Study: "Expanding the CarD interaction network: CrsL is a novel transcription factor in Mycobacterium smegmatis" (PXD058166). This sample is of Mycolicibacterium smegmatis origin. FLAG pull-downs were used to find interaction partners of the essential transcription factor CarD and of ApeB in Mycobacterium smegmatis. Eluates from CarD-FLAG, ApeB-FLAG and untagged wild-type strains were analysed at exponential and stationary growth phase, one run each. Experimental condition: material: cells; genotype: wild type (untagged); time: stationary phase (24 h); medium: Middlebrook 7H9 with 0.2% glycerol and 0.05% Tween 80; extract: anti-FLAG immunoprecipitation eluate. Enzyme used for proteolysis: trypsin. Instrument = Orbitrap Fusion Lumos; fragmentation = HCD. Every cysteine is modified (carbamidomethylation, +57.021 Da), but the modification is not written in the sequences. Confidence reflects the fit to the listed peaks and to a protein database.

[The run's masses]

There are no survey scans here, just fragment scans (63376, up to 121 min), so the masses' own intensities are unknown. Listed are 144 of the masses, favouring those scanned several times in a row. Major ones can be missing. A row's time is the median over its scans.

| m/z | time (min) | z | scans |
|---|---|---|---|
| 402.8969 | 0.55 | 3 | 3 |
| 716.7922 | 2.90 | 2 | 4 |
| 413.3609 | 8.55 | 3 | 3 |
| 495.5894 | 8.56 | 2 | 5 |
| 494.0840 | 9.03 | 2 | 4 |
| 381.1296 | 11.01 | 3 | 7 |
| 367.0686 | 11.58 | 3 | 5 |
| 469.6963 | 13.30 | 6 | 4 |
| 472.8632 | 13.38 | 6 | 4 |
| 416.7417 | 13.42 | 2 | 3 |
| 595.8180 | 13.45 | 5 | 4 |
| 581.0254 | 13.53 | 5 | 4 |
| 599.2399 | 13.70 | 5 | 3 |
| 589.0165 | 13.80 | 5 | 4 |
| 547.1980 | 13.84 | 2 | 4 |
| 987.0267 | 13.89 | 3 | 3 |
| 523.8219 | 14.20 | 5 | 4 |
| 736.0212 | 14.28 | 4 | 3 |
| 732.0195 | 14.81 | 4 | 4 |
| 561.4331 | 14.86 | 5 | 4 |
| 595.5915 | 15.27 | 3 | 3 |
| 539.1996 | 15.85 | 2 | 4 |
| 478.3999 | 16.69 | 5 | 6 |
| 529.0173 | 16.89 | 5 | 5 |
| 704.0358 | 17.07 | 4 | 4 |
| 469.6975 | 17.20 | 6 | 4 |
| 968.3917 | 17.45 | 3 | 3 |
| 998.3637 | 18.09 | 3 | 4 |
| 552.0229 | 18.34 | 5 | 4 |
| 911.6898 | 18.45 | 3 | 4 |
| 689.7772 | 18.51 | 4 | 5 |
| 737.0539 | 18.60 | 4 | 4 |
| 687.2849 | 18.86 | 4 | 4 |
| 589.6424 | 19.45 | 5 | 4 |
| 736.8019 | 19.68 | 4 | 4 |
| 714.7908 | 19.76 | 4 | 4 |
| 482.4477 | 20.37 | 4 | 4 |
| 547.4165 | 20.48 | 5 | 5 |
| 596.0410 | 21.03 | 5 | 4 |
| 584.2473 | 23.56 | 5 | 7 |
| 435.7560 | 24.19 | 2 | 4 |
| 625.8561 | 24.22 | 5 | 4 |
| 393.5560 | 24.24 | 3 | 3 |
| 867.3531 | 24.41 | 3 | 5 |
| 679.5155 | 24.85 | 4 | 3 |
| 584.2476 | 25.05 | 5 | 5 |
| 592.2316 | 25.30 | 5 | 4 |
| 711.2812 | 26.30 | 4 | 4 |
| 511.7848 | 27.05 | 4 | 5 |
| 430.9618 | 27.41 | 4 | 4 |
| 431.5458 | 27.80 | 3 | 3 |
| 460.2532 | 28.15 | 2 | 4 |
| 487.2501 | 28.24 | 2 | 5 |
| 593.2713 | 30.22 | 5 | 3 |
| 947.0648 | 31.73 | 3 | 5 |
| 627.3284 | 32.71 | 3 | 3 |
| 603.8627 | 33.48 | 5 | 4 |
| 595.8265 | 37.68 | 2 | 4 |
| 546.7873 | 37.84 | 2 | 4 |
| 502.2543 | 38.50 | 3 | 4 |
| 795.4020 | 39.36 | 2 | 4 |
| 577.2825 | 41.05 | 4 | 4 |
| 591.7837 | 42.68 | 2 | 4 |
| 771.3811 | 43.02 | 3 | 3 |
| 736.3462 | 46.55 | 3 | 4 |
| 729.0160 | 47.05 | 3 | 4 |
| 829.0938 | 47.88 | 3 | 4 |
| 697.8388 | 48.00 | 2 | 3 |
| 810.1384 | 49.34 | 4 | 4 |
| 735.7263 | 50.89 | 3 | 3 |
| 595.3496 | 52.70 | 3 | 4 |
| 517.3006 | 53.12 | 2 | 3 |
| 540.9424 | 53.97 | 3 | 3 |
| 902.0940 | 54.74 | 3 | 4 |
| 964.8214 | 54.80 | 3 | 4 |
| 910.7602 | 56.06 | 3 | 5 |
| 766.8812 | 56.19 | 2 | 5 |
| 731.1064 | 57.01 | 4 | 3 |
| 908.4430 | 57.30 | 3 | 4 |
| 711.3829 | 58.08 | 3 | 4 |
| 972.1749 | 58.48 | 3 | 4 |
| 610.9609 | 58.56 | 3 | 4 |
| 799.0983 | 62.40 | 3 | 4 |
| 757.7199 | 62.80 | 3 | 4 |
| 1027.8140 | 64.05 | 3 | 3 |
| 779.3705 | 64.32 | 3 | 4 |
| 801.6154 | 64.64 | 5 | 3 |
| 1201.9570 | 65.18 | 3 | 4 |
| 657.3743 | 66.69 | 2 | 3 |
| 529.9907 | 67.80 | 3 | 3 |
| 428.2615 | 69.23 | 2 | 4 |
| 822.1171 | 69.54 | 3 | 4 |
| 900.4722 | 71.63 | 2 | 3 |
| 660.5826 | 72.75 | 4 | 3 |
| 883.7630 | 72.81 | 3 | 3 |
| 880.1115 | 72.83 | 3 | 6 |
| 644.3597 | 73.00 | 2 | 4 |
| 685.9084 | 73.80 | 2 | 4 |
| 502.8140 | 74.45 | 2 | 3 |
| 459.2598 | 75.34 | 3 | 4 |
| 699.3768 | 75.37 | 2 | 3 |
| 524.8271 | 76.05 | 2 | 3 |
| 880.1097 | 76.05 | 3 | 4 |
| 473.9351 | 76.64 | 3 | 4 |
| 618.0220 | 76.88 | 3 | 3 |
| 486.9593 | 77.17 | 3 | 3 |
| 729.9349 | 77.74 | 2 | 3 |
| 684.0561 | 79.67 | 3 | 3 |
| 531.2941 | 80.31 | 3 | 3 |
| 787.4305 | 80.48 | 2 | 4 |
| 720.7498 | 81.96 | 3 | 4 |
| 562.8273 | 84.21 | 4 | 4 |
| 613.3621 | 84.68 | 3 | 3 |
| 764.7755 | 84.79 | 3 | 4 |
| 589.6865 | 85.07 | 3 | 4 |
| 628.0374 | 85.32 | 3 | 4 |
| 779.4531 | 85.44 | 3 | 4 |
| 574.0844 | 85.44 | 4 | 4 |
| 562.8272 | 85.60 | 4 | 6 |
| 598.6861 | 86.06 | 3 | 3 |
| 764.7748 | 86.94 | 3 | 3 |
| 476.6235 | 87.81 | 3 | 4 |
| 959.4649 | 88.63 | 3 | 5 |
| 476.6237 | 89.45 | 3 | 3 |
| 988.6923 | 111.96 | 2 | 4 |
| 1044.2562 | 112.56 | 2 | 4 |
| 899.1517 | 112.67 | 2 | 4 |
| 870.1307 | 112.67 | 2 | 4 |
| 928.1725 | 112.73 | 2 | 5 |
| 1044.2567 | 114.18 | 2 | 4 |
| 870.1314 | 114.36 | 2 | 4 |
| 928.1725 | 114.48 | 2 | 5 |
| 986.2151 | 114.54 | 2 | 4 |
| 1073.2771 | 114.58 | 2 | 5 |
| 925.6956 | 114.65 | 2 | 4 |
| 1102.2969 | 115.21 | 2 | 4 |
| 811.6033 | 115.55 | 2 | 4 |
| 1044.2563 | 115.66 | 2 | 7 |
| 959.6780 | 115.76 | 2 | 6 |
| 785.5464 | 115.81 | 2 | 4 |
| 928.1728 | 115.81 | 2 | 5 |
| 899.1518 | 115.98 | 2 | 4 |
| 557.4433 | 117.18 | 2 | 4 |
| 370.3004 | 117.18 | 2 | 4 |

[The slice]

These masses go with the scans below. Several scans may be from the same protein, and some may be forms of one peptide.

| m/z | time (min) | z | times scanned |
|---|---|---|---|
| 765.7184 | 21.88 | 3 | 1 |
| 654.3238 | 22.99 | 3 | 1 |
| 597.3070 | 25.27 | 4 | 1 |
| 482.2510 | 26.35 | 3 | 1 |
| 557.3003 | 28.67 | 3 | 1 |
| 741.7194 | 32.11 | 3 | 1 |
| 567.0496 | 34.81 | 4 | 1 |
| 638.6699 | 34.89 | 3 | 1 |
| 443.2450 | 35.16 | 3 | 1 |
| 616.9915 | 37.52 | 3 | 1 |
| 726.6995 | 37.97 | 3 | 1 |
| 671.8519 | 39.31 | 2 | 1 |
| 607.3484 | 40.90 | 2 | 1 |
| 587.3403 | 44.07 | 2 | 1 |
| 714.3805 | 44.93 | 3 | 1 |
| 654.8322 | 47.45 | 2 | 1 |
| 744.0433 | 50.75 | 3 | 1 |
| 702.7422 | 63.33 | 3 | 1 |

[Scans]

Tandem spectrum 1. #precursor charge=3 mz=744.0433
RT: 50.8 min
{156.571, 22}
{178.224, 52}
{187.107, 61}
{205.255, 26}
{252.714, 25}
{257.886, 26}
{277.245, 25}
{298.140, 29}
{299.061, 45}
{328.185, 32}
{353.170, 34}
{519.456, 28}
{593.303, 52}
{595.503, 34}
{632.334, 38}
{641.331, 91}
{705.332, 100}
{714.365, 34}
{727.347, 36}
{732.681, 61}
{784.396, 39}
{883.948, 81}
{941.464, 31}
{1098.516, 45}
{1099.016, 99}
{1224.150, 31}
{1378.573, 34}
Peak labels: no assignments
Call: unassigned

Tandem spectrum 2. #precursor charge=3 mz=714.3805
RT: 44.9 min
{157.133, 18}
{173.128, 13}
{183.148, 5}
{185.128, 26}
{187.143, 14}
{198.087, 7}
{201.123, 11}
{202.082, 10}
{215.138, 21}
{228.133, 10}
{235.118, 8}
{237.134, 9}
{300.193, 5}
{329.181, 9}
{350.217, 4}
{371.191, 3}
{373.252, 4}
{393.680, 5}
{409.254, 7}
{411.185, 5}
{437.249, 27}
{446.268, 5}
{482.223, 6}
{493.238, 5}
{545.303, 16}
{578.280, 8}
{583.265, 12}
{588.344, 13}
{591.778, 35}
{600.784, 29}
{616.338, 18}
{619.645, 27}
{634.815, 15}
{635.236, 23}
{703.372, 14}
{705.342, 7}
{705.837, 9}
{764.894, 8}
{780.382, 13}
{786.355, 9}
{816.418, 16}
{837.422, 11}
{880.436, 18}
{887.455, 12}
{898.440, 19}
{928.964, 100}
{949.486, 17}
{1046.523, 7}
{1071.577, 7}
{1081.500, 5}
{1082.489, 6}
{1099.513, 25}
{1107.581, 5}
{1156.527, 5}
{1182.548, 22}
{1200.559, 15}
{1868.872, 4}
Peak labels: {"y4": 446.268, "y6 +AA": 588.344, "y7 +D": 703.372, "y11": 1071.577, "y15(2+)": 780.382, "y17(2+) +SL": 880.436, "y18(2+) +P": 928.964, "y18(3+)": 619.645, "b2 +AL": 185.128, "a2": 157.133, "internal-LDAA": 371.191}
Call: ALVPSLCGRDPASLDAAGLTR via the M+1 peak, probability 90%

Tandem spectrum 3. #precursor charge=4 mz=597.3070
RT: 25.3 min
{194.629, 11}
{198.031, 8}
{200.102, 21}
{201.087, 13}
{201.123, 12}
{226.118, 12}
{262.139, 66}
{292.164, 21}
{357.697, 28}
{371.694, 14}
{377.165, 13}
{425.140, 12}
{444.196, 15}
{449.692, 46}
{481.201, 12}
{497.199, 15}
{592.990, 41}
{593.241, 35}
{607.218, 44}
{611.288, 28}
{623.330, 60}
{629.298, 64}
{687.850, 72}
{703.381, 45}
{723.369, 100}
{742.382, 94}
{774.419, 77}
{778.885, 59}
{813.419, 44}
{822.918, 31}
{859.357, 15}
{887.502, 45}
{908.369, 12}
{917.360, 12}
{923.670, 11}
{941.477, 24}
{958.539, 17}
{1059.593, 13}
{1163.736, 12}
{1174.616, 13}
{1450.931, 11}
Peak labels: {"y6": 703.381, "y7 +A": 774.419, "y8 +I": 887.502, "y9 +A": 958.539, "y10 +T": 1059.593, "y11 +D": 1174.616, "y12(2+) +A": 623.330, "y13(2+) +E": 687.850, "y14(2+) +A": 723.369, "y16(2+) +AQ": 822.918, "b6": 629.298, "b7 +I": 742.382, "b7(2+)": 371.694, "b8 +A": 813.419, "b9 +Q": 941.477, "y15-NH3(2+)": 778.885, "b6-H2O": 611.288, "internal-AQ": 200.102, "internal-AE": 201.087, "internal-SI": 201.123}
Call: ARQEGSIAQAEADTAIASANQKR, probability 99%

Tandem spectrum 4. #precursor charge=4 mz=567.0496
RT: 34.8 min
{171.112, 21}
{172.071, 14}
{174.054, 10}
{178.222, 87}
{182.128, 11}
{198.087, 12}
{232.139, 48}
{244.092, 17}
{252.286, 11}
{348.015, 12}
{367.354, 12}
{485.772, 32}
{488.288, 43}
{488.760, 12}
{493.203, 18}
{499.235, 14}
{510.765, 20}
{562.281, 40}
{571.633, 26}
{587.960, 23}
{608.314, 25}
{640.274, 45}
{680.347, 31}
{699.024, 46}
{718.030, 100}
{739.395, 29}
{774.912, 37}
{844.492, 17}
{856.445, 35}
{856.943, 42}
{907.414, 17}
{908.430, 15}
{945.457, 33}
Peak labels: {"y2 +GR": 232.139, "y9(2+)": 485.772, "y13(2+)": 739.395, "y14(2+) +A": 774.912, "y15(2+) +Y": 856.445, "y19(3+)": 699.024, "y20(3+) +G": 718.030, "b2 +LG": 171.112, "b9-NH3": 908.430, "y15(2+)+i": 856.943}
Call: LGGPTQYAHQLEIRPSLGDGR, probability 90%

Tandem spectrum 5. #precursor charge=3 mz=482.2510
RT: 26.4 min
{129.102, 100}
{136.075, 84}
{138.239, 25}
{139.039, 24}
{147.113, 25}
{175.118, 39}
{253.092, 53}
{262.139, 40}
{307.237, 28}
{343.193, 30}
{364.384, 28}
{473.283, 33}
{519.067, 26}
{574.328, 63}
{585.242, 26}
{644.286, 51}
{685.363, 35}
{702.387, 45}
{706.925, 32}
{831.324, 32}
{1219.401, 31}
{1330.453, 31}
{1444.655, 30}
Peak labels: {"y1 +R": 175.118, "y4 +AVQ": 473.283, "y5 +T": 574.328, "y6 +Q": 702.387, "b7": 644.286, "y6-NH3": 685.363}
Call: IGSADEAVQTAVQR, probability 90%

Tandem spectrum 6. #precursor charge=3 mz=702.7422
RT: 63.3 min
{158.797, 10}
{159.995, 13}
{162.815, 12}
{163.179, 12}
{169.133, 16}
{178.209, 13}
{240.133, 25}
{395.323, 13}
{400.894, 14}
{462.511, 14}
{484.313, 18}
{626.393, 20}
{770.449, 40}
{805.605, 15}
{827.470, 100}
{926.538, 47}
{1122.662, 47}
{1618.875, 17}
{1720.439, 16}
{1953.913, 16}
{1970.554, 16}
Peak labels: {"y6": 626.393, "y8 +GS": 770.449, "y9 +G": 827.470, "y10 +V": 926.538, "y12 +PV": 1122.662, "b5": 484.313, "b3-H2O": 240.133}
Call: VTGLLVAVCAPVVGGSPVAALR, probability 90%

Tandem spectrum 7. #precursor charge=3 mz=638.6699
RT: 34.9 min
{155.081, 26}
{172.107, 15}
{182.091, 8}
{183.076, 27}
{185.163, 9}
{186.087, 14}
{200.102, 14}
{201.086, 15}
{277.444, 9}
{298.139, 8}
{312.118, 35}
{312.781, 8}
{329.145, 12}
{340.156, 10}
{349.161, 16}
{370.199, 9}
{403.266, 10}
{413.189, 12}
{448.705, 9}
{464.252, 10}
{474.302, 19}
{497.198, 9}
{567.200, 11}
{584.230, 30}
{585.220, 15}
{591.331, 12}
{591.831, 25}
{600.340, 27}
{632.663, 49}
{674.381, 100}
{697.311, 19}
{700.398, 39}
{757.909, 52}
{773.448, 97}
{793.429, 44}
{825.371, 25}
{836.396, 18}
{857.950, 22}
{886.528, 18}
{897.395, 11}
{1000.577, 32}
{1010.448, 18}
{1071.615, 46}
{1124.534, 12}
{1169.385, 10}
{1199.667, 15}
Peak labels: {"y4": 403.266, "y5 +A": 474.302, "y7 +AE": 674.381, "y8 +V": 773.448, "y9 +L": 886.528, "y10 +N": 1000.577, "y11 +A": 1071.615, "y12 +Q": 1199.667, "y12(2+)": 600.340, "y14(2+) +SL": 700.398, "y15(2+) +D": 757.909, "y16(2+) +A": 793.429, "y17(2+) +E": 857.950, "b2 +QA": 200.102, "b3 +E": 329.145, "y12-H2O(2+)": 591.331, "y12-NH3(2+)": 591.831, "b2-H2O": 182.091, "b2-NH3": 183.076, "b3-NH3": 312.118, "b5-H2O": 497.198, "b6-H2O": 584.230, "b6-NH3": 585.220, "b7-H2O": 697.311, "b8-H2O": 825.371, "b9-NH3": 897.395, "b10-H2O": 1010.448, "a2": 172.107, "prec-H2O(3+)": 632.663, "internal-AN": 186.087, "internal-AE": 201.086}
Call: QAEADSLQANLVAEAAGKK, probability 99%

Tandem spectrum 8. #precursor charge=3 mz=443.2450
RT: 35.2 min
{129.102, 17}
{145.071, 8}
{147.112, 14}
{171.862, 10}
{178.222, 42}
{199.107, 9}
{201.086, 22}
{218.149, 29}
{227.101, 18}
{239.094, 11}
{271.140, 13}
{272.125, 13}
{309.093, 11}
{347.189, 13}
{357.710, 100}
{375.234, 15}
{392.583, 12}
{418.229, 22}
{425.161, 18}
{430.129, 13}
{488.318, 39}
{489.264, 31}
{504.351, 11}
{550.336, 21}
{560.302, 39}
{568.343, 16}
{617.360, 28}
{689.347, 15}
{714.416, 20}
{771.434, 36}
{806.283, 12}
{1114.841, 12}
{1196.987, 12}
Peak labels: {"y1 +K": 147.112, "y2 +A": 218.149, "y3 +E": 347.189, "y4 +A": 418.229, "y5 +A": 489.264, "y6 +A": 560.302, "y7 +E": 689.347, "b3 +QAA": 271.140, "b6 +ILA": 568.343, "y1-H2O": 129.102, "b6-H2O": 550.336, "internal-AAE": 272.125}
Call: QAAILAAEAAAEAK, probability 99%

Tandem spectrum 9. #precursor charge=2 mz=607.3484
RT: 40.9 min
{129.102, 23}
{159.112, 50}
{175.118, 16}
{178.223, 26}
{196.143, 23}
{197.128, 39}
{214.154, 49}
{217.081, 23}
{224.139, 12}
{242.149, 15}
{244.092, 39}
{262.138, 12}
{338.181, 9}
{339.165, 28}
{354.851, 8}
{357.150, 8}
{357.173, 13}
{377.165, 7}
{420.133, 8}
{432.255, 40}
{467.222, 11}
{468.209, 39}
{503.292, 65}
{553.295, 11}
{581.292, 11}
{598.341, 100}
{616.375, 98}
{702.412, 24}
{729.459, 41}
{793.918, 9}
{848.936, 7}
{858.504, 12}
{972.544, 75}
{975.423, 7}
Peak labels: {"y1 +R": 175.118, "y4 +GSL": 432.255, "y5 +A": 503.292, "y6 +L": 616.375, "y7 +I": 729.459, "y8 +E": 858.504, "y9 +N": 972.544, "b2 +QI": 242.149, "b2-H2O": 224.139, "b3-H2O": 338.181, "b3-NH3": 339.165, "b4-H2O": 467.222, "b4-NH3": 468.209, "b5-NH3": 581.292, "a2": 214.154, "prec-H2O(2+)": 598.341, "internal-NE": 244.092, "internal-INE": 357.173}
Call: QINEILAGSLR, probability 99%

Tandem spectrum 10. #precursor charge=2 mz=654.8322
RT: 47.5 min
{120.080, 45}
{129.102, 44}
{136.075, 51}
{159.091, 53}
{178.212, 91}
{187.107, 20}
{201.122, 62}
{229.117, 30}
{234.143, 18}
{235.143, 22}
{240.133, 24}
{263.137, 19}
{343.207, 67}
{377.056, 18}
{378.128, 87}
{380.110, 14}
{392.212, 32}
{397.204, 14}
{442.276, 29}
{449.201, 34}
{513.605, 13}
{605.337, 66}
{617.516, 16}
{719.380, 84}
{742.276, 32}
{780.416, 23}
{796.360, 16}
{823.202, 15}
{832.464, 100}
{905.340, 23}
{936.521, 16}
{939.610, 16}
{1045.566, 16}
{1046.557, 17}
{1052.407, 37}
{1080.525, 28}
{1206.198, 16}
Peak labels: {"y3 +PAR": 343.207, "y4 +V": 442.276, "y5 +Y": 605.337, "y6 +N": 719.380, "y7 +L": 832.464, "y9 +DV": 1046.557, "b3 +FDD": 378.128, "internal-YV-CO": 235.143, "internal-YV": 263.137, "immonium F": 120.080, "immonium Y": 136.075}
Call: FDDVLNYVPAR, probability 99%

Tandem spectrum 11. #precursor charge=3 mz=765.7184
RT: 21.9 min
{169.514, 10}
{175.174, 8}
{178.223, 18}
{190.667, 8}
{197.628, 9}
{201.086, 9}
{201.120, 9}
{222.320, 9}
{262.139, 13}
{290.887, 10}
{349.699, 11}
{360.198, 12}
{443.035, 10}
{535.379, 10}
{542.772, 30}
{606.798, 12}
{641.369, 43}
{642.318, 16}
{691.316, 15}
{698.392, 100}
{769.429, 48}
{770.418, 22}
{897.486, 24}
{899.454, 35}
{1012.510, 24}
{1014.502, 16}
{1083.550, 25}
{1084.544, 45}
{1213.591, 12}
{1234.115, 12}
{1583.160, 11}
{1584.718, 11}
Peak labels: {"y3 +NAR": 360.198, "y6 +PLA": 641.369, "y7 +G": 698.392, "y7(2+)": 349.699, "y8 +A": 769.429, "y9 +Q": 897.486, "y10 +D": 1012.510, "y11 +A": 1083.550, "b7": 770.418, "b8 +E": 899.454, "b10(2+) +NA": 542.772, "b11(2+) +Q": 606.798, "b12(2+) +A": 642.318, "b13-NH3(2+)": 691.316, "internal-EA": 201.086}
Call: LRAQTEAENAQADQAGPLANAR, probability 90%

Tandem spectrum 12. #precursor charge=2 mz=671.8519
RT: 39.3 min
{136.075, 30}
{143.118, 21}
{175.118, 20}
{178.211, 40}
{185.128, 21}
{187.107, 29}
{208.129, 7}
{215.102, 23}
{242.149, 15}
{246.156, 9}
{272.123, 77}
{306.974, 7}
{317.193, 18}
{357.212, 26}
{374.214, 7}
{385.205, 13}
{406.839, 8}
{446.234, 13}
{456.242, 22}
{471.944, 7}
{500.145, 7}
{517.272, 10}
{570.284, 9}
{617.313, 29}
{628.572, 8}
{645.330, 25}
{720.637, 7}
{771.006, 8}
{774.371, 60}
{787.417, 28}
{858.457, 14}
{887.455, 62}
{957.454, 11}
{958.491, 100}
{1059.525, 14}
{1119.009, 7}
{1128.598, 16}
Peak labels: {"y1 +R": 175.118, "y2 +A": 246.156, "y3 +A": 317.193, "y4 +E": 446.234, "y5 +A": 517.272, "y6 +Q": 645.330, "y7 +E": 774.371, "y8 +I": 887.455, "y9 +A": 958.491, "y11 +GI": 1128.598, "b2 +DV": 215.102, "b3 +G": 272.123, "b4 +I": 385.205, "b5 +A": 456.242, "a2": 187.107, "a4": 357.212, "internal-GIA": 242.149}
Call: DVGIAIEQAEAAR, probability 99%
Looks chimeric with: ALVNSAGIGWAQR, charge 2, m/z 671.86; its peaks: b2 185.128, y3 374.214, y5 617.313, y7 787.417, y8 858.457, y10 1059.525

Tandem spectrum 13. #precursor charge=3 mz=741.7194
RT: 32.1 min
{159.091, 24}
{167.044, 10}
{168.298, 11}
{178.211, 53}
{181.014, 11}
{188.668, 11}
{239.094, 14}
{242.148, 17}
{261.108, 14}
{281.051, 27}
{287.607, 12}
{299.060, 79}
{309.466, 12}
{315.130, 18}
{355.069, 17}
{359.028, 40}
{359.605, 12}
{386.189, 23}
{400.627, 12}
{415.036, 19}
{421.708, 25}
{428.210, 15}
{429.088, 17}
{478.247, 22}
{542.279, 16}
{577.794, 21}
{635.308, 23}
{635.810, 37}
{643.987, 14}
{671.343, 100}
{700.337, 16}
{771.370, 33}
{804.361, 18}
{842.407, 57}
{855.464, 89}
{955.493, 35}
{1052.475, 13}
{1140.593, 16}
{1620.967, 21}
Peak labels: {"y6": 671.343, "y8 +IA": 855.464, "y11 +ADV": 1140.593, "b6": 700.337, "b7 +A": 771.370, "b7(2+)": 386.189, "b8 +A": 842.407, "b8(2+)": 421.708, "b9 +L": 955.493, "b9(2+)": 478.247, "b10(2+) +Q": 542.279, "b11(2+) +A": 577.794, "b12(2+) +D": 635.308, "internal-LQ": 242.148, "internal-QAD": 315.130, "internal-LQAD": 428.210}
Call: RSEQAQAALQADVIAPAEAQR, probability 90%

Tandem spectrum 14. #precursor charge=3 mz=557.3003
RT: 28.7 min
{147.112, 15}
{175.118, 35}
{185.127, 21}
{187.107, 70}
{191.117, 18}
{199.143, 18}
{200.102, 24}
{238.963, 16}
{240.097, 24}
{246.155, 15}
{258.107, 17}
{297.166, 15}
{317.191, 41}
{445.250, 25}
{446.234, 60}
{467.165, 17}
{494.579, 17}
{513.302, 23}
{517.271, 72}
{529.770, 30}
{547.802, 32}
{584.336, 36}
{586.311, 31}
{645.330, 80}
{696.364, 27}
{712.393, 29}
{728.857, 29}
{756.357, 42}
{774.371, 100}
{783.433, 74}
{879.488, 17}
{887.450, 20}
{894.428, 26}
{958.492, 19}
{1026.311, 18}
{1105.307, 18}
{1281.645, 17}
Relative to scan 12, this peptide measures about 327.19 Da heavier. Recurring here: scan 12's y2, y3, y4, y5, y6, y7, y8 and y9. Moved by the same mass: that scan's b4 to 712.393 (b7 here), b5 to 783.433 (b8 here).
Peak labels: {"y1 +R": 175.118, "y2 +A": 246.155, "y3 +A": 317.191, "y4 +E": 446.234, "y5 +A": 517.271, "y6 +Q": 645.330, "y7 +E": 774.371, "y8 +I": 887.450, "y9 +A": 958.492, "b2 +AQ": 200.102, "b7": 712.393, "b8 +A": 783.433, "y7-H2O": 756.357, "b9-NH3": 879.488, "internal-IA": 185.127, "internal-EQ-H2O": 240.097, "internal-EQ": 258.107}
Call: AQKDVGIAIEQAEAAR, probability 99%

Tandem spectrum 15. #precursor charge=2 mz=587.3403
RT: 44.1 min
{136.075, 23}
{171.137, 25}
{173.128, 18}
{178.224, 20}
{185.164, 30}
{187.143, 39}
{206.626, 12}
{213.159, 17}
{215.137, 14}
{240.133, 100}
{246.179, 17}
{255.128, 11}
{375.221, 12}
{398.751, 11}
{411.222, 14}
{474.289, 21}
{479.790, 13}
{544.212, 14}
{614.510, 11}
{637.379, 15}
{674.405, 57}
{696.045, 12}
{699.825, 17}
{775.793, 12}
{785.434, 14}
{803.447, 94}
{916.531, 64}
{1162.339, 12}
Peak labels: {"y2 +VK": 246.179, "y3 +E": 375.221, "y4 +V": 474.289, "y6 +SI": 674.405, "y7 +E": 803.447, "y8 +I": 916.531, "y7-H2O": 785.434, "b3-H2O": 240.133, "internal-VI-CO": 185.164, "internal-VI": 213.159}
Call: GTVIESIVEVK, probability 99%

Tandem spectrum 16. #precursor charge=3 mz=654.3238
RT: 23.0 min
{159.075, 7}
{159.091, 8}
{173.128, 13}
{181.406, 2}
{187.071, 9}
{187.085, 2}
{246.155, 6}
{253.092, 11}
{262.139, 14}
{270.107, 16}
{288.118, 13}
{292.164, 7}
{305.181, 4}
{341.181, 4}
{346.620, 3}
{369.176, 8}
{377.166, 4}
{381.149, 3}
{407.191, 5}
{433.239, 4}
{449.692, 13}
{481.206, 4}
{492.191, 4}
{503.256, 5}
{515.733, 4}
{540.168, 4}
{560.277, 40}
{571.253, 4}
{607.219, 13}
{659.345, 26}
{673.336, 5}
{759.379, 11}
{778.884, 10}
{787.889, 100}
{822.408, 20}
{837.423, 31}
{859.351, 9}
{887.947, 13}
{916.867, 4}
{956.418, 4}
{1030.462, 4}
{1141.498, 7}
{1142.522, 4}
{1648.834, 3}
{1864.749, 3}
Peak labels: {"y3 +SAK": 305.181, "y4 +Q": 433.239, "y12(2+)": 673.336, "y14(2+) +TA": 759.379, "y15(2+) +G": 787.889, "y16(2+) +V": 837.423, "y17(2+) +T": 887.947, "b2 +DA": 187.071, "b3 +T": 288.118, "y15-H2O(2+)": 778.884, "b3-H2O": 270.107, "b4-H2O": 369.176, "a2": 159.075}
Call: DATVGTAEAERDAQIQSAK, probability 90%
Looks chimeric with: NAHSATTWSGQYVGGAEAR, charge 3, m/z 654.97; its peaks: y2 246.155, y5 503.256, y6 560.277, y7 659.345, y8 822.408, b9 956.418, b11 1141.498

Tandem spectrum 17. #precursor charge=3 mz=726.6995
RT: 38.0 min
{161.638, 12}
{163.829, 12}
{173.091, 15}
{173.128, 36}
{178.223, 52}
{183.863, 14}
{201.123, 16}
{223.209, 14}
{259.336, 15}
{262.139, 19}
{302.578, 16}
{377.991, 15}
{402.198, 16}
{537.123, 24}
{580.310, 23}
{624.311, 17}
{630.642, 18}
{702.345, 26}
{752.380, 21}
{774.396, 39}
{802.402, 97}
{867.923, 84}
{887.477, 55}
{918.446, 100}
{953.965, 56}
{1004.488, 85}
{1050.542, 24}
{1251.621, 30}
Peak labels: {"y10(2+)": 580.310, "y12(2+) +ED": 702.345, "y15(2+) +MTV": 867.923, "y16(2+) +T": 918.446, "y17(2+) +A": 953.965, "y18(2+) +T": 1004.488, "internal-TA": 173.091, "internal-TV-CO": 173.128, "internal-TV": 201.123}
Call: GITATMTVEDLNSNRDTLAR, probability 90%

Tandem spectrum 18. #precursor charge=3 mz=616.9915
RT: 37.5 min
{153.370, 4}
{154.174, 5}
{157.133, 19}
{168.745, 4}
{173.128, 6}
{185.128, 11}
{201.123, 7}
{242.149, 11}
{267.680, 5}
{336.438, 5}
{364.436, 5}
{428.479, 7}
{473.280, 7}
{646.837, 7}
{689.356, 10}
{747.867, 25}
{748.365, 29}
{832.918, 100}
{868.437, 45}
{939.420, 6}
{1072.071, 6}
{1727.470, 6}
Peak labels: {"y4": 473.280, "y6 +ES": 689.356, "y11(2+)": 646.837, "y13(2+) +SD": 747.867, "y15(2+) +GI": 832.918, "y16(2+) +A": 868.437, "b2 +IA": 185.128, "b3 +G": 242.149, "a2": 157.133, "internal-IS-CO": 173.128, "internal-IS": 201.123, "y13(2+)+i": 748.365}
Call: IAGISDRNGYLESLGQR, probability 90%

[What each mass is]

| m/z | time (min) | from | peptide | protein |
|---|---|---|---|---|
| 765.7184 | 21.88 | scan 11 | LRAQTEAENAQADQAGPLANAR | Spfh domain/band 7 family protein, putative (A0QSL1) |
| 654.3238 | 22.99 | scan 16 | DATVGTAEAERDAQIQSAK | Spfh domain/band 7 family protein, putative (A0QSL1) |
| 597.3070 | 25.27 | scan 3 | ARQEGSIAQAEADTAIASANQKR | Spfh domain/band 7 family protein, putative (A0QSL1) |
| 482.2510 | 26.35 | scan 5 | IGSADEAVQTAVQR | Spfh domain/band 7 family protein, putative (A0QSL1) |
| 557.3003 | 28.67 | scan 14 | AQKDVGIAIEQAEAAR | Spfh domain/band 7 family protein, putative (A0QSL1) |
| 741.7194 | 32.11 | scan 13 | RSEQAQAALQADVIAPAEAQR | Spfh domain/band 7 family protein, putative (A0QSL1) |
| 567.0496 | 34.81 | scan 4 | LGGPTQYAHQLEIRPSLGDGR | cobD |
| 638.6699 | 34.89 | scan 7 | QAEADSLQANLVAEAAGKK | Spfh domain/band 7 family protein, putative (A0QSL1) |
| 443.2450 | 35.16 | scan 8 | QAAILAAEAAAEAK | Spfh domain/band 7 family protein, putative (A0QSL1) |
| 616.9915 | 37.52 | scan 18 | IAGISDRNGYLESLGQR | Spfh domain/band 7 family protein, putative (A0QSL1) |
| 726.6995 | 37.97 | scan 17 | GITATMTVEDLNSNRDTLAR | Spfh domain/band 7 family protein, putative (A0QSL1) |
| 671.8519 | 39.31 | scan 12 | DVGIAIEQAEAAR | Spfh domain/band 7 family protein, putative (A0QSL1) |
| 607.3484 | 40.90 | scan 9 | QINEILAGSLR | Spfh domain/band 7 family protein, putative (A0QSL1) |
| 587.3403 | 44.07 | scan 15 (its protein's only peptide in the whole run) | GTVIESIVEVK | Toxin (I7GFK3) (rests on one peptide) |
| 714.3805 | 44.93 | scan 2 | ALVPSLCGRDPASLDAAGLTR via the M+1 peak | cobD |
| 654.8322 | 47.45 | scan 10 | FDDVLNYVPAR | cobD |
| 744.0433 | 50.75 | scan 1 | no label | - |
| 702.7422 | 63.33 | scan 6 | VTGLLVAVCAPVVGGSPVAALR | cobD |

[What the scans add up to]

- Scans 2, 4, 6 and 10: 4 peptides of Cobalamin biosynthesis protein CobD (cobD, A0R0A0). These scans cover residues 112-132, 191-223 and 252-272 of its 318 residues.
- Scans 3, 5, 7, 8, 9, 11, 12, 13, 14, 16, 17 and 18: 12 peptides of Spfh domain/band 7 family protein, putative (MSMEG_1517, A0QSL1). These scans cover residues 98-111, 123-153, 175-191, 199-240, 247-284, 295-315, 327-340 and 363-381 of its 526 residues.